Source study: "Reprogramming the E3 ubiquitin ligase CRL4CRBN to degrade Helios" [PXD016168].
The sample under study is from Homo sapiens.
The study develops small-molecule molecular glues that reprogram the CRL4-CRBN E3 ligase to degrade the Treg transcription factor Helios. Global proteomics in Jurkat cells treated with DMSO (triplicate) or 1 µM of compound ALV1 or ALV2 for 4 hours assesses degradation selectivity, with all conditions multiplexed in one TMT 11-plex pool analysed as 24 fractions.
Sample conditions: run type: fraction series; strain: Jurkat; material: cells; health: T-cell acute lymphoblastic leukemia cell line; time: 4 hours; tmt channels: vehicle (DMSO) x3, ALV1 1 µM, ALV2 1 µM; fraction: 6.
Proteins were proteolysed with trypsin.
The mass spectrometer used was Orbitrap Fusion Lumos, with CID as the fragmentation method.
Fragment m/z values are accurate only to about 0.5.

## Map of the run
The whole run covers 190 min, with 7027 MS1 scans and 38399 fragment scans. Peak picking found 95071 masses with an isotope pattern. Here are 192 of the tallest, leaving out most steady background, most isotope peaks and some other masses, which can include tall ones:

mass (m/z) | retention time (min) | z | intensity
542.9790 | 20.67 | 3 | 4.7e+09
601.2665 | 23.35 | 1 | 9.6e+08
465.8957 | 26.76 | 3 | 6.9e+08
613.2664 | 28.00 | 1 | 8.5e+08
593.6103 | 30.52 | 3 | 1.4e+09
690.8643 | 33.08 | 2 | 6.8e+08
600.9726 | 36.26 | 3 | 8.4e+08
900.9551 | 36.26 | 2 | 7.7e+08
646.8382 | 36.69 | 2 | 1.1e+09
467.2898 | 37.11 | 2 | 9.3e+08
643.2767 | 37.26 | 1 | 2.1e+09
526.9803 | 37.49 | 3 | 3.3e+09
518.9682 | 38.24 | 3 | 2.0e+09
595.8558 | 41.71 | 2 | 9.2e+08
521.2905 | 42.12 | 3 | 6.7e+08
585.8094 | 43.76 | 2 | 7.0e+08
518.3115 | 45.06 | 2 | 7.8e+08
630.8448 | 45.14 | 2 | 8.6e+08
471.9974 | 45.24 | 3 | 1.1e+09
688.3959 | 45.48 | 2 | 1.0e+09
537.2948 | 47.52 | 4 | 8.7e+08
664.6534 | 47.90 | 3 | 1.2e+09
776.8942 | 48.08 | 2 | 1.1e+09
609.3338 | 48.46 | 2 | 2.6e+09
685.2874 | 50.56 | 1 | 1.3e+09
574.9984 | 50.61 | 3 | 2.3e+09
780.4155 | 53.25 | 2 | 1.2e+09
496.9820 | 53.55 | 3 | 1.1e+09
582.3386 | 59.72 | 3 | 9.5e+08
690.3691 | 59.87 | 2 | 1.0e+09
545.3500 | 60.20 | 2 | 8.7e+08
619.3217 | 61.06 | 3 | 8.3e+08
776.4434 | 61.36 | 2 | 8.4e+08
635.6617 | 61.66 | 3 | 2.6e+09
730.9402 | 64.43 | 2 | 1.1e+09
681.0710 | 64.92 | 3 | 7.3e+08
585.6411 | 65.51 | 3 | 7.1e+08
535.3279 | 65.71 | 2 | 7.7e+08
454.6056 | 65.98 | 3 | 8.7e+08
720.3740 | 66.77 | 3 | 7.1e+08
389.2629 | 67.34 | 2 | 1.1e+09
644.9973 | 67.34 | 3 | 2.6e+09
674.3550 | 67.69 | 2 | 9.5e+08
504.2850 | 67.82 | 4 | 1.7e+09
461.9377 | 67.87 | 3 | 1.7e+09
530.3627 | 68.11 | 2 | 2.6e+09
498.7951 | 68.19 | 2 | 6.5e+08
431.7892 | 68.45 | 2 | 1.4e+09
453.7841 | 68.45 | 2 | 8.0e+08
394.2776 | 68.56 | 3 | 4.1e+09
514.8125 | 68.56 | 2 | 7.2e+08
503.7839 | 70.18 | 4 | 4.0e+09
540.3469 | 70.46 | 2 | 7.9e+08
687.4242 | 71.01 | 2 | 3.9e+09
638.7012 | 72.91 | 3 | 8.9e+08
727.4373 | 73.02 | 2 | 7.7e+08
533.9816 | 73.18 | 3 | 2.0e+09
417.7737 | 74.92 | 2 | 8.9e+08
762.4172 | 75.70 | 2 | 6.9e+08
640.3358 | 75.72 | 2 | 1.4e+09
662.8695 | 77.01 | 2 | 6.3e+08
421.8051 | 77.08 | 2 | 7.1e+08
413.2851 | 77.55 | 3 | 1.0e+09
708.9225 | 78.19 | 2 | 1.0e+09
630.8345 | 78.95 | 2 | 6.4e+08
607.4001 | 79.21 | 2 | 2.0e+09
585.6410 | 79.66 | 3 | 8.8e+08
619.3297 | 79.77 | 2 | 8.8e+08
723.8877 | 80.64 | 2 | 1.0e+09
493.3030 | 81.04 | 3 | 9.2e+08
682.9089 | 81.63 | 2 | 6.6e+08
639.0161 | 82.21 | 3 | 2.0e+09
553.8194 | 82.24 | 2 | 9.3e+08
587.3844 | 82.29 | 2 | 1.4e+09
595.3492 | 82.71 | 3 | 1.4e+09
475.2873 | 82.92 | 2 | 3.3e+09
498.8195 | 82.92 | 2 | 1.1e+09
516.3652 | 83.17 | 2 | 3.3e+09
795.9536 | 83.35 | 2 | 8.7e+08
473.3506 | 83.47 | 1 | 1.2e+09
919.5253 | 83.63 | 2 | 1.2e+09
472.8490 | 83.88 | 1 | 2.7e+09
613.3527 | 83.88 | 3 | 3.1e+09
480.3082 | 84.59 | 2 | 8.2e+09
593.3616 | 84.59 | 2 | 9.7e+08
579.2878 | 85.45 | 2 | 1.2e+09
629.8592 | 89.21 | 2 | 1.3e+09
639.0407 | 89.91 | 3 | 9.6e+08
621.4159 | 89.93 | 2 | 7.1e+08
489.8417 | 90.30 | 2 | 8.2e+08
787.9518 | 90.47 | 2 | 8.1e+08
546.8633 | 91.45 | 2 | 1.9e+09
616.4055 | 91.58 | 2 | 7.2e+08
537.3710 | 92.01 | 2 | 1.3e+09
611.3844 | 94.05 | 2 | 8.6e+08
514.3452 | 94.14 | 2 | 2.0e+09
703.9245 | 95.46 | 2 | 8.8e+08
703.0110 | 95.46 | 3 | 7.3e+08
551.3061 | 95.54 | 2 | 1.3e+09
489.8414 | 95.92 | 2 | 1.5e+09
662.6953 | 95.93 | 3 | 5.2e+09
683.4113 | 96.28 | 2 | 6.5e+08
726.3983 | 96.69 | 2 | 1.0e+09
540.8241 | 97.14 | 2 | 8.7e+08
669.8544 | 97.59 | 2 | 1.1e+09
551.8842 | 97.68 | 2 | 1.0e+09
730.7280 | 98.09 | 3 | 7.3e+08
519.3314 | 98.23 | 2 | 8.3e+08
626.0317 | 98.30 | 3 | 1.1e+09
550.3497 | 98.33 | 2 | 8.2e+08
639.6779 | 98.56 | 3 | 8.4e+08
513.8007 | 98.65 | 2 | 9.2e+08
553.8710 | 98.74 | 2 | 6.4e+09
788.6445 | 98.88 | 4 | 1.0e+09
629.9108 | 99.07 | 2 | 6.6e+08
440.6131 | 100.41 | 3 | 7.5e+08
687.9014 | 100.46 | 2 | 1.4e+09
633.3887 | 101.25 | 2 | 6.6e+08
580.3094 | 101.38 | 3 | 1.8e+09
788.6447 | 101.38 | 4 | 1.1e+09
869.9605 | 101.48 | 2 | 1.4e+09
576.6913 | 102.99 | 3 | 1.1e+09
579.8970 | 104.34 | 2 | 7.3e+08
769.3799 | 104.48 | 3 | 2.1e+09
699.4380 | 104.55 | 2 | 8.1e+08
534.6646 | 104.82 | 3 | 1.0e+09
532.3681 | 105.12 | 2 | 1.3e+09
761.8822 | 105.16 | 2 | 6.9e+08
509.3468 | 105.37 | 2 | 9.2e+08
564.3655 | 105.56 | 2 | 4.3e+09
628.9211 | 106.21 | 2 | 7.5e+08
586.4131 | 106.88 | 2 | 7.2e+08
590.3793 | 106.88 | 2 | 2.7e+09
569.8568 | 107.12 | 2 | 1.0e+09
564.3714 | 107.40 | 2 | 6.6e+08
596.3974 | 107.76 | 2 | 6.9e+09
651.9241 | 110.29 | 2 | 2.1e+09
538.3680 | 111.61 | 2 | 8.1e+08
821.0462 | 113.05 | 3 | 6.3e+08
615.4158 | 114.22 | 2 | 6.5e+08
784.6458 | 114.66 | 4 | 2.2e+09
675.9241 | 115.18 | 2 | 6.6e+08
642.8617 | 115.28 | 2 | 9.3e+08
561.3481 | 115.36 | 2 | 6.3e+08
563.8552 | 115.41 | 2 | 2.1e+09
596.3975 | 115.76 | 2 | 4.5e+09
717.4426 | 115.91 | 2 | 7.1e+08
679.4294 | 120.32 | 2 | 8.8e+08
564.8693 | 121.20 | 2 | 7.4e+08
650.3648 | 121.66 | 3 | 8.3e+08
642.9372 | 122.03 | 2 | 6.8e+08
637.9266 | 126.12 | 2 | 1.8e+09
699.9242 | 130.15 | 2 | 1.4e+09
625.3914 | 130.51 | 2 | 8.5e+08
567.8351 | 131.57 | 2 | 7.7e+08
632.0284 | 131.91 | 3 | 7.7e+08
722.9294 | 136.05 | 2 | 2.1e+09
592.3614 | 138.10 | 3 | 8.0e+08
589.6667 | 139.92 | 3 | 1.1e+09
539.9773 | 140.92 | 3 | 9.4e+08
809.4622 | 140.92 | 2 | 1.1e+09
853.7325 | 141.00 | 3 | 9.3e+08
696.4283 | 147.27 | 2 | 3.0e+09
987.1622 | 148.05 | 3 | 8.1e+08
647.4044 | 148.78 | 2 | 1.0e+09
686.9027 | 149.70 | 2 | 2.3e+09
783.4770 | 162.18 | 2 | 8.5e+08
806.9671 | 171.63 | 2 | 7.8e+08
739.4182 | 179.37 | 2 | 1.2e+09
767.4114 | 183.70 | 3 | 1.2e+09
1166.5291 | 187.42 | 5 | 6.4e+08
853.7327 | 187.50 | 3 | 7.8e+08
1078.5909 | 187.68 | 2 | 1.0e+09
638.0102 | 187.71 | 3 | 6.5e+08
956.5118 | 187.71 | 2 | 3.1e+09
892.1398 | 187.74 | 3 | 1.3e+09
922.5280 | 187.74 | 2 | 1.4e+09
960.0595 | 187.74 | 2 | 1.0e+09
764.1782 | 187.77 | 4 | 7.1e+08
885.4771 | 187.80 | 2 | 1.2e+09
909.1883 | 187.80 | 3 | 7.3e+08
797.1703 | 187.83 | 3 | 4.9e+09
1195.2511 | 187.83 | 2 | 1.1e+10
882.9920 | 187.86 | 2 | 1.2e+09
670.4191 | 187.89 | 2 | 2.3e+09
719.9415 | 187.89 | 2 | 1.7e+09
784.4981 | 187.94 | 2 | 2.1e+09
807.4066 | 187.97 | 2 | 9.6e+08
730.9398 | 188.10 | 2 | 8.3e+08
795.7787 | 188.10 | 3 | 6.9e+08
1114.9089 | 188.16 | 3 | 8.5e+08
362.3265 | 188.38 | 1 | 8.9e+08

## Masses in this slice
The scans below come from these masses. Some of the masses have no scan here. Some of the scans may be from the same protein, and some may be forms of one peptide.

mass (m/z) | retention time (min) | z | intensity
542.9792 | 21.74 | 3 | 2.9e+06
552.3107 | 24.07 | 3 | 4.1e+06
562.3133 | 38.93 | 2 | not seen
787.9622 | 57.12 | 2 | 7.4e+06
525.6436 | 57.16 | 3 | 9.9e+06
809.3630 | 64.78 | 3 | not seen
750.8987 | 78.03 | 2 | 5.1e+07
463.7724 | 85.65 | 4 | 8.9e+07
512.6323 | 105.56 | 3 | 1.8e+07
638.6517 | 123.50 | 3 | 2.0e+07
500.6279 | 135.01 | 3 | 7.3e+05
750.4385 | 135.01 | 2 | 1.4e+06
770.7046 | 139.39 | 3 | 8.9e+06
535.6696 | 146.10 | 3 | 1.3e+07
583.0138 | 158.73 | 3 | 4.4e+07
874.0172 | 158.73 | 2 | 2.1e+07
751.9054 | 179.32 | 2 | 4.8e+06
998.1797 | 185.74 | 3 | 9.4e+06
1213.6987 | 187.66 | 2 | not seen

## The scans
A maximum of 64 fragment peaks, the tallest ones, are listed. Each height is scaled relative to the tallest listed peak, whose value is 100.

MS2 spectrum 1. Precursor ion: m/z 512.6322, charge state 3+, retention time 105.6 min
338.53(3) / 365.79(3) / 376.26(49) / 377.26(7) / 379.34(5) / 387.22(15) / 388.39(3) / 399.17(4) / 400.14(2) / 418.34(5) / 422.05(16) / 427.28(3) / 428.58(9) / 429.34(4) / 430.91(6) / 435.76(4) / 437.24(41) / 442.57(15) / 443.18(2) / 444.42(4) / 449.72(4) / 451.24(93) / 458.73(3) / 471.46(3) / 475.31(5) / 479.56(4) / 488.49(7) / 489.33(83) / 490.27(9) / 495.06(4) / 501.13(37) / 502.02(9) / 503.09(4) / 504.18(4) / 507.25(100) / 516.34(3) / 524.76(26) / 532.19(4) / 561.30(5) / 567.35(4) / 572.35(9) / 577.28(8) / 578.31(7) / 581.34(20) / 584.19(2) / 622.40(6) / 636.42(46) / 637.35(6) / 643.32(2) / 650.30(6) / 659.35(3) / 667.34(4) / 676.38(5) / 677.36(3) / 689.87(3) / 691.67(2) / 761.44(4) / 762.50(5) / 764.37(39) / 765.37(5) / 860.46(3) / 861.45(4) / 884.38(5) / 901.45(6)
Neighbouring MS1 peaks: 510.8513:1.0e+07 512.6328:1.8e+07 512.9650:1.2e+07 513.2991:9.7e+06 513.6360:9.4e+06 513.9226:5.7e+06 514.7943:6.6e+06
Peptide call: (+229.16)-FSLPSVDGQK(+229.16) (98%)
Source protein: Cytokine receptor common subunit gamma (IL2RG, P31785)
Peaks accounted for: 376.26 [y1 +K(+229.16)]; 561.30 [y3 +GQ]; 676.38 [y4 +D]; 577.28 [b3 +(+229.16)-FSL]; 761.44 [b5 +PS]; 860.46 [b6 +V]; 422.05 [b6-H2O^2]; 677.36 [y4+i]

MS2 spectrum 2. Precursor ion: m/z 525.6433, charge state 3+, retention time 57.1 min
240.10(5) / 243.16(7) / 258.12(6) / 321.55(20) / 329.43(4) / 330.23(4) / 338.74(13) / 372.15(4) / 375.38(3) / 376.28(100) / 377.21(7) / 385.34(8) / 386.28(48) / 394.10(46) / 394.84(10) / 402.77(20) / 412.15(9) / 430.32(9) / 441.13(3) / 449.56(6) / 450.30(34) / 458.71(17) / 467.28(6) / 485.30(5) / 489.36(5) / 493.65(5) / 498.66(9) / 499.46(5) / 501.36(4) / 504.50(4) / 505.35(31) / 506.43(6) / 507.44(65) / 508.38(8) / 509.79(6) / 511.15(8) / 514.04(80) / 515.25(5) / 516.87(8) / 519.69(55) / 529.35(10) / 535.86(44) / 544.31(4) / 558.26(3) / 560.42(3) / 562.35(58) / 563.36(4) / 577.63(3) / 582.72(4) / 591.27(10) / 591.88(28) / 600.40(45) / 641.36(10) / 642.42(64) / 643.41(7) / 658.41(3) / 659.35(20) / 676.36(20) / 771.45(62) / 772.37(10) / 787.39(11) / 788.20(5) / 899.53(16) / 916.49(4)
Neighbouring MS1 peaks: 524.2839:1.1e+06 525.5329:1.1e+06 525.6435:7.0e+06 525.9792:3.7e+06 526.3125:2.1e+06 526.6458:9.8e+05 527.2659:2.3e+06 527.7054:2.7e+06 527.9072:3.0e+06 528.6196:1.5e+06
Peptide call: (+229.16)-VTVLEQNGEK(+229.16) (99%)
Source protein: Charged multivesicular body protein 7 (CHMP7, Q8WUX9)
Peaks accounted for: 376.28 [y1 +K(+229.16)]; 505.35 [y2 +E]; 562.35 [y3 +G]; 676.36 [y4 +N]; 338.74 [y4^2]; 402.77 [y5^2 +Q]; 467.28 [y6^2 +E]; 430.32 [b2 +(+229.16)-VT]; 529.35 [b3 +V]; 642.42 [b4 +L]; 771.45 [b5 +E]; 386.28 [b5^2]; 899.53 [b6 +Q]; 450.30 [b6^2]; 507.44 [b7^2 +N]; 535.86 [b8^2 +G]; 600.40 [b9^2 +E]; 544.31 [y3-H2O]; 658.41 [y4-H2O]; 659.35 [y4-NH3]; 787.39 [y5-NH3]; 916.49 [y6-NH3]; 591.27 [b9-H2O^2]; 501.36 [a3]; 458.71 [y6-NH3^2 or y6-H2O^2]; 519.69 [p-H2O^3]; 506.43 [y2+i]; 563.36 [y3+i]; 643.41 [b4+i]; 772.37 [b5+i]; 788.20 [y5-NH3+i]

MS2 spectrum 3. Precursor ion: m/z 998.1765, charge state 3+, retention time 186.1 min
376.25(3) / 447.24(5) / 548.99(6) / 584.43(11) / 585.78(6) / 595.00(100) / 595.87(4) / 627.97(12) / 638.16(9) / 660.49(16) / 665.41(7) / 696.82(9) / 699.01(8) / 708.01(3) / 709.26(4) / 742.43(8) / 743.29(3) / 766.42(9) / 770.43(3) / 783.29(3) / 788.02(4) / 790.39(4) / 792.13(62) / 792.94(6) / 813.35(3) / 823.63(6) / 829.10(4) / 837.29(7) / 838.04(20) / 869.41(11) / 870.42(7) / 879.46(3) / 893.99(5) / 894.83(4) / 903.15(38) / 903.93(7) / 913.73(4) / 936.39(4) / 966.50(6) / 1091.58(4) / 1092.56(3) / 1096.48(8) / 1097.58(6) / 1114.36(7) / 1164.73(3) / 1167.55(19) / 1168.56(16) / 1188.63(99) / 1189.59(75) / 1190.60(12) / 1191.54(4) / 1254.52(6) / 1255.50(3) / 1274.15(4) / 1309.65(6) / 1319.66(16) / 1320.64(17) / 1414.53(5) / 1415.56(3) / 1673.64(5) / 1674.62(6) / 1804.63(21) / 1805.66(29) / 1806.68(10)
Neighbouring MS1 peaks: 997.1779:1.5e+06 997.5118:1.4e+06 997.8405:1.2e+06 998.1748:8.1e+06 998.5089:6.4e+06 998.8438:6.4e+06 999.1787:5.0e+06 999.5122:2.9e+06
Peptide call: (+229.16)-PNSNQVNLASC(+57.02)C(+57.02)VMPPDLTAFAK(+229.16) (99%)
Source protein: Glutamate--cysteine ligase regulatory subunit (GCLM, P48507)
Peaks accounted for: 376.25 [y1 +K(+229.16)]; 447.24 [y2 +A]; 665.41 [y4 +AF]; 766.42 [y5 +T]; 879.46 [y6 +L]; 1091.58 [y8 +PD]; 1188.63 [y9 +P]; 595.00 [y9^2]; 1319.66 [y10 +M]; 660.49 [y10^2]; 790.39 [y12^2 +C(+57.02)V]; 770.43 [b5]; 869.41 [b6 +V]; 1096.48 [b8 +NL]; 1167.55 [b9 +A]; 584.43 [b9^2]; 1254.52 [b10 +S]; 627.97 [b10^2]; 1414.53 [b11 +C(+57.02)]; 708.01 [b11^2]; 788.02 [b12^2 +C(+57.02)]; 1673.64 [b13 +V]; 837.29 [b13^2]; 1804.63 [b14 +M]; 903.15 [b14^2]; 1164.73 [b19^2]; 966.50 [b7-NH3]; 893.99 [b14-H2O^2]; 870.42 [b6+i]; 1092.56 [y8+i]; 1097.58 [b8+i]; 1168.56 [b9+i]; 1189.59 [y9+i]; 1255.50 [b10+i]; 1415.56 [b11+i]; 1805.66 [b14+i]

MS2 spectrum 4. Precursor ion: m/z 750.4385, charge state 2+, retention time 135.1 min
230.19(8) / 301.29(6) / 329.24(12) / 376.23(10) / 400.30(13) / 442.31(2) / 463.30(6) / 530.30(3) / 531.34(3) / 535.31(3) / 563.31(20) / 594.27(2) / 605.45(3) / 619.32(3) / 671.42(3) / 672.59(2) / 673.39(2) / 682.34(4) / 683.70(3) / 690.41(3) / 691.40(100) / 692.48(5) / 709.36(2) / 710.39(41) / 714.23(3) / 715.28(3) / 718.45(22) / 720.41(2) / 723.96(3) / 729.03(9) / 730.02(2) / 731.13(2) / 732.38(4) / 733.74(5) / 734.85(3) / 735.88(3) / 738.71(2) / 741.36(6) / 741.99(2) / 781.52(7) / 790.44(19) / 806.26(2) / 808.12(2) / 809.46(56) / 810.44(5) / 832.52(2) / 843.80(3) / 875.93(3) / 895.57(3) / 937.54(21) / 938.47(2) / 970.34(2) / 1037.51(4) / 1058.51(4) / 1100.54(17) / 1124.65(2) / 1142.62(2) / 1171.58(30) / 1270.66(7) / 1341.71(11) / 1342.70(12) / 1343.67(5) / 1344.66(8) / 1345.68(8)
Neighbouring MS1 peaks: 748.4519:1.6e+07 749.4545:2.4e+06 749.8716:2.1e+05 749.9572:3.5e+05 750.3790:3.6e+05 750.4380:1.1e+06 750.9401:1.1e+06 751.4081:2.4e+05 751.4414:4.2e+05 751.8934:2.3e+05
Peptide call: (+229.16)-VAYFVPMSK(+229.16) (99%)
Source protein: Tyrosine--tRNA ligase, cytoplasmic (YARS1, P54577)
Peaks accounted for: 376.23 [y1 +K(+229.16)]; 463.30 [y2 +S]; 594.27 [y3 +M]; 691.40 [y4 +P]; 790.44 [y5 +V]; 937.54 [y6 +F]; 1100.54 [y7 +Y]; 1171.58 [y8 +A]; 329.24 [b1 +(+229.16)-V]; 400.30 [b2 +A]; 563.31 [b3 +Y]; 710.39 [b4 +F]; 809.46 [b5 +V]; 1037.51 [b7 +PM]; 1124.65 [b8 +S]; 301.29 [a1]; 535.31 [a3]; 781.52 [a5]; 810.44 [b5+i]; 938.47 [y6+i]

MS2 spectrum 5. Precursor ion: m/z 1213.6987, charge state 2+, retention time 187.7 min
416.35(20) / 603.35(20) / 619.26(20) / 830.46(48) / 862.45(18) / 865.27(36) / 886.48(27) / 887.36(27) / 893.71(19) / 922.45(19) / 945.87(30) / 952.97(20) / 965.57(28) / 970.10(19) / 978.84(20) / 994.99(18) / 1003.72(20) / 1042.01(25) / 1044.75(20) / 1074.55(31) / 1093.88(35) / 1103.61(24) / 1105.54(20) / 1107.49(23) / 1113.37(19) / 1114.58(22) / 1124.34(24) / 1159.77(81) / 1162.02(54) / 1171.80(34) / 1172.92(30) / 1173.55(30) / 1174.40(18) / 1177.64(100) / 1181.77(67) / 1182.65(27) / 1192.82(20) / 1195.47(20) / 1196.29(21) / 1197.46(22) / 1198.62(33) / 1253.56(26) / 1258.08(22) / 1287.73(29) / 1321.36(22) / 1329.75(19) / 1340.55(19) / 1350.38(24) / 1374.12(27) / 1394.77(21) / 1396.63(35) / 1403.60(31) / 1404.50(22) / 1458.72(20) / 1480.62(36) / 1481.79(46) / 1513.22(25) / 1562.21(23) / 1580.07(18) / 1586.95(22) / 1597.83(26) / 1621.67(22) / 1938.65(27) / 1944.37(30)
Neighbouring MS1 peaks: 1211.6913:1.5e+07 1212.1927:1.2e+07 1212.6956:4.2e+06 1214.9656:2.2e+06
Peptide call: (+229.16)-ADLVIVGAEGVVEN(+0.98)GGIINK(+229.16) (75%)
Source protein: Translation initiation factor eIF2B subunit alpha (EIF2B1, Q14232), if the peptide is right
Peaks accounted for: 603.35 [y3 +INK(+229.16)]; 830.46 [y6 +GGI]; 1074.55 [y8 +EN(+0.98)]; 1173.55 [y9 +V]; 1329.75 [y11 +GV]; 1458.72 [y12 +E]; 1586.95 [y14 +GA]; 1253.56 [b11]; 1481.79 [b13 +VE]; 1174.40 [y9+i]

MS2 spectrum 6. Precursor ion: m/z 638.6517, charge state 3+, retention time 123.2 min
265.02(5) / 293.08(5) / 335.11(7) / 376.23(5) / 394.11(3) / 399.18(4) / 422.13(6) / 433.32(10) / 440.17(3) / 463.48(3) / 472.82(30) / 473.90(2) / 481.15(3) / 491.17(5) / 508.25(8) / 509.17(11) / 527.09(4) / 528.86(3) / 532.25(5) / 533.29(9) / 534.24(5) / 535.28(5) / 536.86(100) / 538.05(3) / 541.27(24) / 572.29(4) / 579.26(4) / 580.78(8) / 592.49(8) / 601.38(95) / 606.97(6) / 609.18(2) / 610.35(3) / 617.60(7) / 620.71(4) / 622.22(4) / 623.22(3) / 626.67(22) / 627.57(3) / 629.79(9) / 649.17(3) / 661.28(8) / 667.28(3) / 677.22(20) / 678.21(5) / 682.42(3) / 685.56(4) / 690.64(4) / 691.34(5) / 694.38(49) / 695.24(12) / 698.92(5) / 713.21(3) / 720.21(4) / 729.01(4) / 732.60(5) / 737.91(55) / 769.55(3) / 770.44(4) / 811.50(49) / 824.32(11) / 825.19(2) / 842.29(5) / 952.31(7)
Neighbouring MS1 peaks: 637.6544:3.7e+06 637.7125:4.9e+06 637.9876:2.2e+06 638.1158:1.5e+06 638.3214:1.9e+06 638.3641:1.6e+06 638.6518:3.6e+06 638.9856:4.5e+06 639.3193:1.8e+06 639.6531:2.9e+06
Peptide call: EYFSWEGAFQHVGK(+229.16) (99%)
Source protein: Elongation factor 1-gamma (EEF1G, P26641)
Peaks accounted for: 376.23 [y1 +K(+229.16)]; 433.32 [y2 +G]; 532.25 [y3 +V]; 472.82 [y6^2 +FQH]; 508.25 [y7^2 +A]; 536.86 [y8^2 +G]; 601.38 [y9^2 +E]; 694.38 [y10^2 +W]; 737.91 [y11^2 +S]; 811.50 [y12^2 +F]; 541.27 [y12^3]; 293.08 [b2 +EY]; 440.17 [b3 +F]; 527.09 [b4 +S]; 713.21 [b5 +W]; 842.29 [b6 +E]; 592.49 [y9-H2O^2]; 509.17 [b4-H2O]; 824.32 [b6-H2O]; 825.19 [b6-H2O+i]

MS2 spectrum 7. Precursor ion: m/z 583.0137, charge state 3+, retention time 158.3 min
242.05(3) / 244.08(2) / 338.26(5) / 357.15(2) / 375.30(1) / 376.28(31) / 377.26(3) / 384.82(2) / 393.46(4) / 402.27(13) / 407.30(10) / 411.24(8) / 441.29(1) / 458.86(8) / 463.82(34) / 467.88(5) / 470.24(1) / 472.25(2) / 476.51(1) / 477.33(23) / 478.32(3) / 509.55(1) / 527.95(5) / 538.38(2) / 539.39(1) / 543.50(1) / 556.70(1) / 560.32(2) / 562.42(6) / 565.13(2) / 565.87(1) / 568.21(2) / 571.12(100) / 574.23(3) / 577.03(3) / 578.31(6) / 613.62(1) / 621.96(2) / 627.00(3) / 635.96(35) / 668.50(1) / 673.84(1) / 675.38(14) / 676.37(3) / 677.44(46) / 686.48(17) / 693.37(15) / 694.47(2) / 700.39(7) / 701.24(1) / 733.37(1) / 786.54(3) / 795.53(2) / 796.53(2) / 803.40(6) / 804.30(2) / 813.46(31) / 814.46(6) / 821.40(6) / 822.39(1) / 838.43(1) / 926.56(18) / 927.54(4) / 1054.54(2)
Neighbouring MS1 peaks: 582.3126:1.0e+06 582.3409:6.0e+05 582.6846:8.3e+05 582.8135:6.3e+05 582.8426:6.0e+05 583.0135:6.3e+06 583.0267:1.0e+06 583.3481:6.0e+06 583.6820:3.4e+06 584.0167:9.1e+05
Peptide call: (+229.16)-ELDILLQDTTK(+229.16) (99%)
Source protein: Charged multivesicular body protein 7 (CHMP7, Q8WUX9)
Peaks accounted for: 376.28 [y1 +K(+229.16)]; 477.33 [y2 +T]; 578.31 [y3 +T]; 693.37 [y4 +D]; 821.40 [y5 +Q]; 411.24 [y5^2]; 467.88 [y6^2 +L]; 472.25 [b2 +(+229.16)-EL]; 700.39 [b4 +DI]; 813.46 [b5 +L]; 407.30 [b5^2]; 926.56 [b6 +L]; 463.82 [b6^2]; 1054.54 [b7 +Q]; 527.95 [b7^2]; 635.96 [b9^2 +DT]; 686.48 [b10^2 +T]; 675.38 [y4-H2O]; 803.40 [y5-H2O]; 402.27 [y5-H2O^2]; 627.00 [b9-H2O^2]; 677.44 [b10-H2O^2]; 377.26 [y1+i]; 478.32 [y2+i]; 694.47 [y4+i]; 701.24 [b4+i]; 804.30 [y5-H2O+i]; 814.46 [b5+i]; 822.39 [y5+i]; 927.54 [b6+i]

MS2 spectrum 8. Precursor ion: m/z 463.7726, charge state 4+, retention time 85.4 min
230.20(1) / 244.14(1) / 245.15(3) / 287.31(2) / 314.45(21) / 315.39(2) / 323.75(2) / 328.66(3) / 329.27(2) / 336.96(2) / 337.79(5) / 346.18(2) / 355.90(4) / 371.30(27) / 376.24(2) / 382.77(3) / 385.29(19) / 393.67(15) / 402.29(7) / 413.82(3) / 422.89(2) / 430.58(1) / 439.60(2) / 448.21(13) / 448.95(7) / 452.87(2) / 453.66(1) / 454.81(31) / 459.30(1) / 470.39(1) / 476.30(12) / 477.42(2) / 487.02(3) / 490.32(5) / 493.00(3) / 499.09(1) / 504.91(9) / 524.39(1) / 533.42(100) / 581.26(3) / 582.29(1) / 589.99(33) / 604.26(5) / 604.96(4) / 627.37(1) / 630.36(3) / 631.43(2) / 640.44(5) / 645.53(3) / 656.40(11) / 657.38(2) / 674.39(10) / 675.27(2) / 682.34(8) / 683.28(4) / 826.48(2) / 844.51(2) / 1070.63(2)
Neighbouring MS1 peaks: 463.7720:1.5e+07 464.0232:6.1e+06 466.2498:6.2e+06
Peptide call: (+229.16)-VFPTLGIMHHNK(+229.16) (99%)
Source protein: Elongation factor 1-gamma (EEF1G, P26641)
Peaks accounted for: 376.24 [y1 +K(+229.16)]; 490.32 [y2 +N]; 314.45 [y3^2 +H]; 382.77 [y4^2 +H]; 504.91 [y6^2 +IM]; 336.96 [y6^3]; 533.42 [y7^2 +G]; 589.99 [y8^2 +L]; 393.67 [y8^3]; 640.44 [y9^2 +T]; 476.30 [b2 +(+229.16)-VF]; 674.39 [b4 +PT]; 422.89 [b6^2 +LG]; 682.34 [b10^2]; 454.81 [b10^3]; 656.40 [b4-H2O]; 413.82 [b6-H2O^2]; 448.21 [a2 or y5^2]; 477.42 [b2+i]; 657.38 [b4-H2O+i]; 675.27 [b4+i]

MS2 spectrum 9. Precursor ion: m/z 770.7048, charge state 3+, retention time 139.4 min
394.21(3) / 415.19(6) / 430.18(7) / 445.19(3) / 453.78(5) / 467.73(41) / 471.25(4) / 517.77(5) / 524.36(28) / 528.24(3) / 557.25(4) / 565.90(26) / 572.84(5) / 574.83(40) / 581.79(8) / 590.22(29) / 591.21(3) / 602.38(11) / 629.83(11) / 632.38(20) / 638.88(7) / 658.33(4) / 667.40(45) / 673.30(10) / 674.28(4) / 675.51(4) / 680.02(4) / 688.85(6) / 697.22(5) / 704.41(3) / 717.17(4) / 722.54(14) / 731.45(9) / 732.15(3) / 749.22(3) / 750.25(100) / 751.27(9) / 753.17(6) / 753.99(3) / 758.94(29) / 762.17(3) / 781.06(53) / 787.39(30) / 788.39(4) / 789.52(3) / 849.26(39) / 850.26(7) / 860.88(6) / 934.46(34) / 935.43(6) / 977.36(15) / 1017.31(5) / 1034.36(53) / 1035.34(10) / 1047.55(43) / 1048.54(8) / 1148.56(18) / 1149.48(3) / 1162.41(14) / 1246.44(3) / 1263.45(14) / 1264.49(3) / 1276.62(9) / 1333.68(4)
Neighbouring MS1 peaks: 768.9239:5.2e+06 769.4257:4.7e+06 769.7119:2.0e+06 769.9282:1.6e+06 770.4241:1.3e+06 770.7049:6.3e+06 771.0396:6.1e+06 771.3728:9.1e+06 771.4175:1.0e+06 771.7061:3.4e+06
Peptide call: (+229.16)-GALMANFLTQGQVC(+57.02)C(+57.02)N(-17.03)GTR (70%)
Source protein: 4-trimethylaminobutyraldehyde dehydrogenase (ALDH9A1, P49189), if the peptide is right
Peaks accounted for: 430.18 [y4]; 590.22 [y5 +C(+57.02)]; 750.25 [y6 +C(+57.02)]; 849.26 [y7 +V]; 977.36 [y8 +Q]; 1034.36 [y9 +G]; 517.77 [y9^2]; 1162.41 [y10 +Q]; 581.79 [y10^2]; 1263.45 [y11 +T]; 632.38 [y11^2]; 688.85 [y12^2 +L]; 471.25 [b3 +(+229.16)-GAL]; 602.38 [b4 +M]; 673.30 [b5 +A]; 787.39 [b6 +N]; 934.46 [b7 +F]; 467.73 [b7^2]; 1047.55 [b8 +L]; 524.36 [b8^2]; 1148.56 [b9 +T]; 574.83 [b9^2]; 1276.62 [b10 +Q]; 638.88 [b10^2]; 1333.68 [b11 +G]; 667.40 [b11^2]; 731.45 [b12^2 +Q]; 781.06 [b13^2 +V]; 860.88 [b14^2 +C(+57.02)]; 732.15 [y6-H2O]; 1017.31 [y9-NH3]; 1246.44 [y11-NH3]; 565.90 [b9-H2O^2]; 629.83 [b10-H2O^2]; 658.33 [b11-H2O^2]; 722.54 [b12-H2O^2]; 591.21 [y5+i]; 674.28 [b5+i]; 751.27 [y6+i]; 788.39 [b6+i]; 850.26 [y7+i]; 935.43 [b7+i]; 1035.34 [y9+i]; 1048.54 [b8+i]; 1149.48 [b9+i]; 1264.49 [y11+i]

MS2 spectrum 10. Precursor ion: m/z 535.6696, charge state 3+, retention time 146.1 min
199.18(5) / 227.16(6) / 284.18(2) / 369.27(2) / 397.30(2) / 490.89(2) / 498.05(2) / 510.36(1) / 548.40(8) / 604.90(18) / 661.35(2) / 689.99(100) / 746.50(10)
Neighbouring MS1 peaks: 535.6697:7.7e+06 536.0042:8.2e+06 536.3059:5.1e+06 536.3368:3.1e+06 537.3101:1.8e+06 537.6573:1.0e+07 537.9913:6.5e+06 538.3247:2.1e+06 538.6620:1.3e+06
Peptide call: ILGLLDAYLK(+229.16)TR (99%)
Source protein: Elongation factor 1-gamma (EEF1G, P26641)
Peaks accounted for: 746.50 [y4]; 548.40 [y7^2 +DAY]; 604.90 [y8^2 +L]; 661.35 [y9^2 +L]; 689.99 [y10^2 +G]; 498.05 [y11^3 +L]; 227.16 [b2 +IL]; 284.18 [b3 +G]; 397.30 [b4 +L]; 510.36 [b5 +L]; 199.18 [a2]; 369.27 [a4]

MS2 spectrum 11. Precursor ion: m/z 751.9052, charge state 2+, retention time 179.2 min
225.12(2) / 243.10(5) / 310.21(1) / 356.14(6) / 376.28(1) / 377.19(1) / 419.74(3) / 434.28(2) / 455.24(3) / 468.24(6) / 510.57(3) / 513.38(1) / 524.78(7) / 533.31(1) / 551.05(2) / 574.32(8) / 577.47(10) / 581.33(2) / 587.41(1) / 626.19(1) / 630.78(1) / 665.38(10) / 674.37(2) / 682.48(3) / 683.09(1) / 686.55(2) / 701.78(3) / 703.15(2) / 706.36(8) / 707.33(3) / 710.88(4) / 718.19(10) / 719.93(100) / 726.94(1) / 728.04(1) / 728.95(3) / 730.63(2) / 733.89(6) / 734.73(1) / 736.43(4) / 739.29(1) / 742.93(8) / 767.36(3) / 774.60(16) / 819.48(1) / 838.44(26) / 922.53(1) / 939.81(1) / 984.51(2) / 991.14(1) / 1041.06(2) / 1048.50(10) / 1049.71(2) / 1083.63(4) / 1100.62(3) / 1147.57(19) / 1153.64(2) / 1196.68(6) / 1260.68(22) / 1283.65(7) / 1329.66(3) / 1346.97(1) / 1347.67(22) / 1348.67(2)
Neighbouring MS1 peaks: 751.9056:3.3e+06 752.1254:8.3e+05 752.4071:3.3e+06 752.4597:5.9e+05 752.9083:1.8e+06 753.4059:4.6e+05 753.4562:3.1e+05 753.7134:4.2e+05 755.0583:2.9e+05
Peptide call: (+229.16)-M(+15.99)GFWAPLVLSH (99%)
Source protein: Charged multivesicular body protein 7 (CHMP7, Q8WUX9)
Peaks accounted for: 243.10 [y2 +SH]; 356.14 [y3 +L]; 455.24 [y4 +V]; 665.38 [y6 +PL]; 736.43 [y7 +A]; 767.36 [b4]; 838.44 [b5 +A]; 1048.50 [b7 +PL]; 1147.57 [b8 +V]; 1260.68 [b9 +L]; 1347.67 [b10 +S]; 1329.66 [b10-H2O]; 742.93 [p-H2O^2]; 1348.67 [b10+i]

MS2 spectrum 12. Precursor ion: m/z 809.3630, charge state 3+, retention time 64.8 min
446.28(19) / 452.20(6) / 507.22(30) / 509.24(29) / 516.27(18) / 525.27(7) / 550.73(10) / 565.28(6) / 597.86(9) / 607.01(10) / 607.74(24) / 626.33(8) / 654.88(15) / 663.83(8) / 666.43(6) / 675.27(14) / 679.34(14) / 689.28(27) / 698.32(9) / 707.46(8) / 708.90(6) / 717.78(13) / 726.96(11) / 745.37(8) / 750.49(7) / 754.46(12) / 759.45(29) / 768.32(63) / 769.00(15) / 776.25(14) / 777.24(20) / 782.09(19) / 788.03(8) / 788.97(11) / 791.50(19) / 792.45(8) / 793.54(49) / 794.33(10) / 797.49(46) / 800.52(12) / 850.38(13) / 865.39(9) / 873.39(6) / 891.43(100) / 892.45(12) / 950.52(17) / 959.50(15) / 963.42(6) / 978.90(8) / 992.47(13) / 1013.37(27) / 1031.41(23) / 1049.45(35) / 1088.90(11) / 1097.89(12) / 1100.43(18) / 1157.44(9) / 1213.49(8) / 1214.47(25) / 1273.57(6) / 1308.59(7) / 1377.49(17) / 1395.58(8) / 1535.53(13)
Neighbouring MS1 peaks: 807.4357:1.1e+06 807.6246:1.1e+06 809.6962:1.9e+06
Peptide call: (+229.16)-MGM(+15.99)GNNYSGGYGTPDGLGGYGR (70%); (+229.16)-M(+15.99)GMGNNYSGGYGTPDGLGGYGR (30%)
Source protein: Heterogeneous nuclear ribonucleoprotein H3 (HNRNPH3, P31942)
Fragments explained for the leading candidate: 452.20 [y4]; 509.24 [y5 +G]; 679.34 [y7 +GL]; 794.33 [y8 +D]; 891.43 [y9 +P]; 446.28 [y9^2]; 992.47 [y10 +T]; 1049.45 [y11 +G]; 525.27 [y11^2]; 607.01 [y12^2 +Y]; 663.83 [y14^2 +GG]; 707.46 [y15^2 +S]; 788.97 [y16^2 +Y]; 565.28 [b3 +(+229.16)-MGM(+15.99)]; 850.38 [b6 +GNN]; 1013.37 [b7 +Y]; 1100.43 [b8 +S]; 1157.44 [b9 +G]; 1214.47 [b10 +G]; 1377.49 [b11 +Y]; 689.28 [b11^2]; 717.78 [b12^2 +G]; 1535.53 [b13 +T]; 768.32 [b13^2]; 959.50 [b17^2]; 1097.89 [b20^2 +GGY]; 873.39 [y9-H2O]; 1031.41 [y11-H2O]; 516.27 [y11-H2O^2]; 597.86 [y12-H2O^2]; 626.33 [y13-H2O^2]; 1308.59 [y14-H2O]; 654.88 [y14-H2O^2]; 1395.58 [y15-H2O]; 698.32 [y15-H2O^2]; 708.90 [b12-H2O^2]; 759.45 [b13-H2O^2]; 865.39 [b15-H2O^2]; 950.52 [b17-H2O^2]; 978.90 [b18-H2O^2]; 1088.90 [b20-H2O^2]; 892.45 [y9+i]

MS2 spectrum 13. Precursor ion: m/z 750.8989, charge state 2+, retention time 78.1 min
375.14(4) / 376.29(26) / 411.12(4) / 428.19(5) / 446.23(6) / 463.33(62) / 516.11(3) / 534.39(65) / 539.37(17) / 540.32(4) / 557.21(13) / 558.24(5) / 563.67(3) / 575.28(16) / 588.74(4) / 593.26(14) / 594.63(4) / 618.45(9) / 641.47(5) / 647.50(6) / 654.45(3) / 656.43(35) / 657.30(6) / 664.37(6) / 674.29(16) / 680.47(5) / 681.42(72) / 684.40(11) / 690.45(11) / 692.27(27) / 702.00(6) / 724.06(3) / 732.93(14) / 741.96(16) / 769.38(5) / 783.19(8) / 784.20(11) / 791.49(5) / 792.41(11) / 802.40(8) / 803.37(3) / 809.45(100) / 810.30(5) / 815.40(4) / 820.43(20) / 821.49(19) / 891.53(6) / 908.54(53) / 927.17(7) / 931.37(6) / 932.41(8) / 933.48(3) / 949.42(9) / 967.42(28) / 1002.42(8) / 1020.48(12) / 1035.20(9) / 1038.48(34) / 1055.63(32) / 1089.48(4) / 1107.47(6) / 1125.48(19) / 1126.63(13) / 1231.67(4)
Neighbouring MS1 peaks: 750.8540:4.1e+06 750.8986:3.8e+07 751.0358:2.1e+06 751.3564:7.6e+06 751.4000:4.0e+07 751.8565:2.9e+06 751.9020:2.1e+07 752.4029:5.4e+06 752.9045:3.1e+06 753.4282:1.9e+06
Peptide call: STGEAFVQFASK(+229.16) (99%)
Source protein: Heterogeneous nuclear ribonucleoprotein H3 (HNRNPH3, P31942)
Peaks accounted for: 376.29 [y1 +K(+229.16)]; 463.33 [y2 +S]; 534.39 [y3 +A]; 681.42 [y4 +F]; 809.45 [y5 +Q]; 908.54 [y6 +V]; 1055.63 [y7 +F]; 1126.63 [y8 +A]; 375.14 [b4]; 446.23 [b5 +A]; 593.26 [b6 +F]; 692.27 [b7 +V]; 820.43 [b8 +Q]; 967.42 [b9 +F]; 1038.48 [b10 +A]; 1125.48 [b11 +S]; 791.49 [y5-H2O]; 891.53 [y6-NH3]; 428.19 [b5-H2O]; 575.28 [b6-H2O]; 674.29 [b7-H2O]; 802.40 [b8-H2O]; 949.42 [b9-H2O]; 1020.48 [b10-H2O]; 1107.47 [b11-H2O]; 792.41 [y5-NH3 or a8]; 741.96 [p-H2O^2]; 810.30 [y5+i]

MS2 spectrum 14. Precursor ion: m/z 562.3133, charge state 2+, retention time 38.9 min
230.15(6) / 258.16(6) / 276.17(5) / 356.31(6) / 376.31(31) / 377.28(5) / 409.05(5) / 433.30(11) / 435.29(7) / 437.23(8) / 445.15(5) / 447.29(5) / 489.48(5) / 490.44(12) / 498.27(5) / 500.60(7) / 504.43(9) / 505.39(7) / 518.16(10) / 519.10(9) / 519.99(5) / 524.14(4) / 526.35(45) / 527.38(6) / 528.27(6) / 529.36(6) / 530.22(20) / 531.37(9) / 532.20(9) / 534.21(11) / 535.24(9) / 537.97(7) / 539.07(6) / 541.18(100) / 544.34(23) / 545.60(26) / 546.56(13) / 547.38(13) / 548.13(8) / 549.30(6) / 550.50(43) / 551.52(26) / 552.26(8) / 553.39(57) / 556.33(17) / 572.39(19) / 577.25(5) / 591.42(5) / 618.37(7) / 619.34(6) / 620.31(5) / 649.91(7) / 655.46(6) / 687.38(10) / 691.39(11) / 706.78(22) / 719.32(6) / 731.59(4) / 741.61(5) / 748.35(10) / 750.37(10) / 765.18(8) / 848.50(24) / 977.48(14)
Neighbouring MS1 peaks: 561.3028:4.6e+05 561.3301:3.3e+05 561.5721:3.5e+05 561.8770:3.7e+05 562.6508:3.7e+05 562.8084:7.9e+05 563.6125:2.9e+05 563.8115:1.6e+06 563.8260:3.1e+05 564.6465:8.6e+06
Peptide call: (+229.16)-GEAGM(+15.99)GK(+229.16) (30%); (+229.16)-SMGEGGK(+229.16) (5%)
Source protein: [F-actin]-monooxygenase MICAL3 (MICAL3, Q7RTP6), if the peptide is right
Fragments explained for the leading candidate: 376.31 [y1 +K(+229.16)]; 433.30 [y2 +G]; 544.34 [b4]; 691.39 [b5 +M(+15.99)]; 748.35 [b6 +G]; 526.35 [b4-H2O]; 553.39 [p-H2O^2]; 377.28 [y1+i]; 527.38 [b4-H2O+i]

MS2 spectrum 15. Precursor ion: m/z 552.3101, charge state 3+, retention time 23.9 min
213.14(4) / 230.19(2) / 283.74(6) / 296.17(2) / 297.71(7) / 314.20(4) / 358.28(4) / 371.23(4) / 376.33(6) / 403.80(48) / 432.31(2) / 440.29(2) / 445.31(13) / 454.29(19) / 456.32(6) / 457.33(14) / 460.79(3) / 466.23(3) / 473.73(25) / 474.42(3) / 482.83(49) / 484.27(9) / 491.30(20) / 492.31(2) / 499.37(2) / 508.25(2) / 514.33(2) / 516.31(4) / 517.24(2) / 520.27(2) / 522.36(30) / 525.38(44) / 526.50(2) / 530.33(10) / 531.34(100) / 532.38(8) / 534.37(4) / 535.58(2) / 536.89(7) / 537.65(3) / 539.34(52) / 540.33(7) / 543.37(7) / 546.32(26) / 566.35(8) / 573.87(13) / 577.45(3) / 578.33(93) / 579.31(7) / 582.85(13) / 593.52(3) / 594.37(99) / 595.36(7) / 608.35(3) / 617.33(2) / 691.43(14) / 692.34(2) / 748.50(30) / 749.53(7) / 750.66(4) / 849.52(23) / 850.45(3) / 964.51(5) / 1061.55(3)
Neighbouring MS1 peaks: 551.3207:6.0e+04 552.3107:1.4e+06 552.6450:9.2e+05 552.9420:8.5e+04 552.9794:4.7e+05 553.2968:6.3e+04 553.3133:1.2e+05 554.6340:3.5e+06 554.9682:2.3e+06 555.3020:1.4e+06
Peptide call: (+229.16)-QVHPDTGISS(+27.99)K(+229.16) (90%)
Source protein: Histone H2B type 1-D (H2BC5, P58876) (or a close relative)
Peaks accounted for: 376.33 [y1 +K(+229.16)]; 491.30 [y2 +S(+27.99)]; 578.33 [y3 +S]; 748.50 [y5 +GI]; 849.52 [y6 +T]; 1061.55 [y8 +PD]; 531.34 [y8^2]; 457.33 [b2 +(+229.16)-QV]; 594.37 [b3 +H]; 297.71 [b3^2]; 403.80 [b5^2 +PD]; 454.29 [b6^2 +T]; 539.34 [b8^2 +GI]; 582.85 [b9^2 +S]; 522.36 [y8-H2O^2]; 440.29 [b2-NH3]; 445.31 [b6-H2O^2]; 530.33 [b8-H2O^2]; 573.87 [b9-H2O^2]; 566.35 [a3]; 473.73 [b7-H2O^2 or y7-H2O^2]; 482.83 [y7^2 or b7^2]; 691.43 [y4 or b4]; 546.32 [p-H2O^3]; 492.31 [y2+i]; 579.31 [y3+i]; 595.36 [b3+i]; 749.53 [y5+i]; 850.45 [y6+i]

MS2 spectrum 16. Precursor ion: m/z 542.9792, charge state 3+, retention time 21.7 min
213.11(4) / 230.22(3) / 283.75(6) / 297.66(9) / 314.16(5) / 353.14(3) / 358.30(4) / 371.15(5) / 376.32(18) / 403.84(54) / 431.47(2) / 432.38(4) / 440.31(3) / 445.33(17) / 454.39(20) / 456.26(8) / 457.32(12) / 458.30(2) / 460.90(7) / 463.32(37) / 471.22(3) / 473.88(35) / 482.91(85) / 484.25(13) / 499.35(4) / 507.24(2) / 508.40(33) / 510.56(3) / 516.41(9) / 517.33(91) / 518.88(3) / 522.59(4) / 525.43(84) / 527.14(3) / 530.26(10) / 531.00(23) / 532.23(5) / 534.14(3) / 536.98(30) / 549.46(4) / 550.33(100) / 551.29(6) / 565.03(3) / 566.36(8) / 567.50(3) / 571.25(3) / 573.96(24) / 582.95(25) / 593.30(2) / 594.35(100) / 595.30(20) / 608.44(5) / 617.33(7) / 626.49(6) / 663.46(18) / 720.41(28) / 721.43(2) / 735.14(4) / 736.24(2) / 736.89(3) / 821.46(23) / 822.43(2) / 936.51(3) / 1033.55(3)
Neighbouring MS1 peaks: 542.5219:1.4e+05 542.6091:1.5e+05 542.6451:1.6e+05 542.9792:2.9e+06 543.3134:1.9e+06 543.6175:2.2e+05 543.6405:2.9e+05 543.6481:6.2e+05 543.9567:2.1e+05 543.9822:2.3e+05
Against scan 15, this peptide measures about 27.99 Da lighter. Recurring here: that scan's b2, b3, b3^2, b5^2, b6^2, b9^2 and y1. Moved by the same mass: that scan's y2 to 463.32, y3 to 550.33, y5 to 720.41, y6 to 821.46, y8 to 1033.55.
Peptide call: (+229.16)-QVHPDTGISSK(+229.16) (99%)
Source protein: Histone H2B type 1-D (H2BC5, P58876) (or a close relative)
Peaks accounted for: 376.32 [y1 +K(+229.16)]; 463.32 [y2 +S]; 550.33 [y3 +S]; 663.46 [y4 +I]; 720.41 [y5 +G]; 821.46 [y6 +T]; 936.51 [y7 +D]; 1033.55 [y8 +P]; 517.33 [y8^2]; 457.32 [b2 +(+229.16)-QV]; 594.35 [b3 +H]; 297.66 [b3^2]; 403.84 [b5^2 +PD]; 454.39 [b6^2 +T]; 482.91 [b7^2 +G]; 582.95 [b9^2 +IS]; 508.40 [y8-H2O^2]; 440.31 [b2-NH3]; 473.88 [b7-H2O^2]; 530.26 [b8-H2O^2]; 573.96 [b9-H2O^2]; 566.36 [a3]; 445.33 [y2-H2O or b6-H2O^2]; 536.98 [p-H2O^3]; 458.30 [b2+i]; 551.29 [y3+i]; 595.30 [b3+i]; 721.43 [y5+i]; 822.43 [y6+i]

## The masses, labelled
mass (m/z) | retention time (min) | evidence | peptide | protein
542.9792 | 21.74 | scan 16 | (+229.16)-QVHPDTGISSK(+229.16) | H2BC5 (or a close relative)
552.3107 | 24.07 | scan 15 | (+229.16)-QVHPDTGISS(+27.99)K(+229.16) | H2BC5 (or a close relative)
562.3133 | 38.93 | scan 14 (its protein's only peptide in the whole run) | (+229.16)-GEAGM(+15.99)GK(+229.16) (only a guess) | MICAL3, if the peptide is right (rests on one peptide)
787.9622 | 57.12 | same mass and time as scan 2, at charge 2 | (+229.16)-VTVLEQNGEK(+229.16) | CHMP7
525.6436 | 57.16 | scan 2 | (+229.16)-VTVLEQNGEK(+229.16) | CHMP7
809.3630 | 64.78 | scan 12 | (+229.16)-MGM(+15.99)GNNYSGGYGTPDGLGGYGR (site uncertain) | HNRNPH3
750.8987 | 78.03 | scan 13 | STGEAFVQFASK(+229.16) | HNRNPH3
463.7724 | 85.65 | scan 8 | (+229.16)-VFPTLGIMHHNK(+229.16) | EEF1G
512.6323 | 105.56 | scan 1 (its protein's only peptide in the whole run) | (+229.16)-FSLPSVDGQK(+229.16) | IL2RG (rests on one peptide)
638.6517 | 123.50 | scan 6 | EYFSWEGAFQHVGK(+229.16) | EEF1G
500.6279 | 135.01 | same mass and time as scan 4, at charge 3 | (+229.16)-VAYFVPMSK(+229.16) | YARS1
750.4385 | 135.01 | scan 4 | (+229.16)-VAYFVPMSK(+229.16) | YARS1
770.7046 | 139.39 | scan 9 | (+229.16)-GALMANFLTQGQVC(+57.02)C(+57.02)N(-17.03)GTR (uncertain) | ALDH9A1, if the peptide is right
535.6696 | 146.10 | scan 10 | ILGLLDAYLK(+229.16)TR | EEF1G
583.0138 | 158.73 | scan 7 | (+229.16)-ELDILLQDTTK(+229.16) | CHMP7
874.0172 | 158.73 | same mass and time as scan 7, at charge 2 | (+229.16)-ELDILLQDTTK(+229.16) | CHMP7
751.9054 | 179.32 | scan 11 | (+229.16)-M(+15.99)GFWAPLVLSH | CHMP7
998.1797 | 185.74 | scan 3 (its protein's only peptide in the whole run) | (+229.16)-PNSNQVNLASC(+57.02)C(+57.02)VMPPDLTAFAK(+229.16) | GCLM (rests on one peptide)
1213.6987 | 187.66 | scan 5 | (+229.16)-ADLVIVGAEGVVEN(+0.98)GGIINK(+229.16) (uncertain) | EIF2B1, if the peptide is right

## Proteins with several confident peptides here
- Scans 2, 7 and 11: 3 peptides of Charged multivesicular body protein 7 (CHMP7, Q8WUX9). These scans cover residues 53-63, 210-219 and 383-393 of its 453 residues.
- Scans 6, 8 and 10: 3 peptides of Elongation factor 1-gamma (EEF1G, P26641). These scans cover residues 114-125, 138-149 and 415-428 of its 437 residues.
- Scans 12 and 13: 2 peptides of Heterogeneous nuclear ribonucleoprotein H3 (HNRNPH3, P31942). These scans cover residues 56-67 and 302-323 of its 346 residues.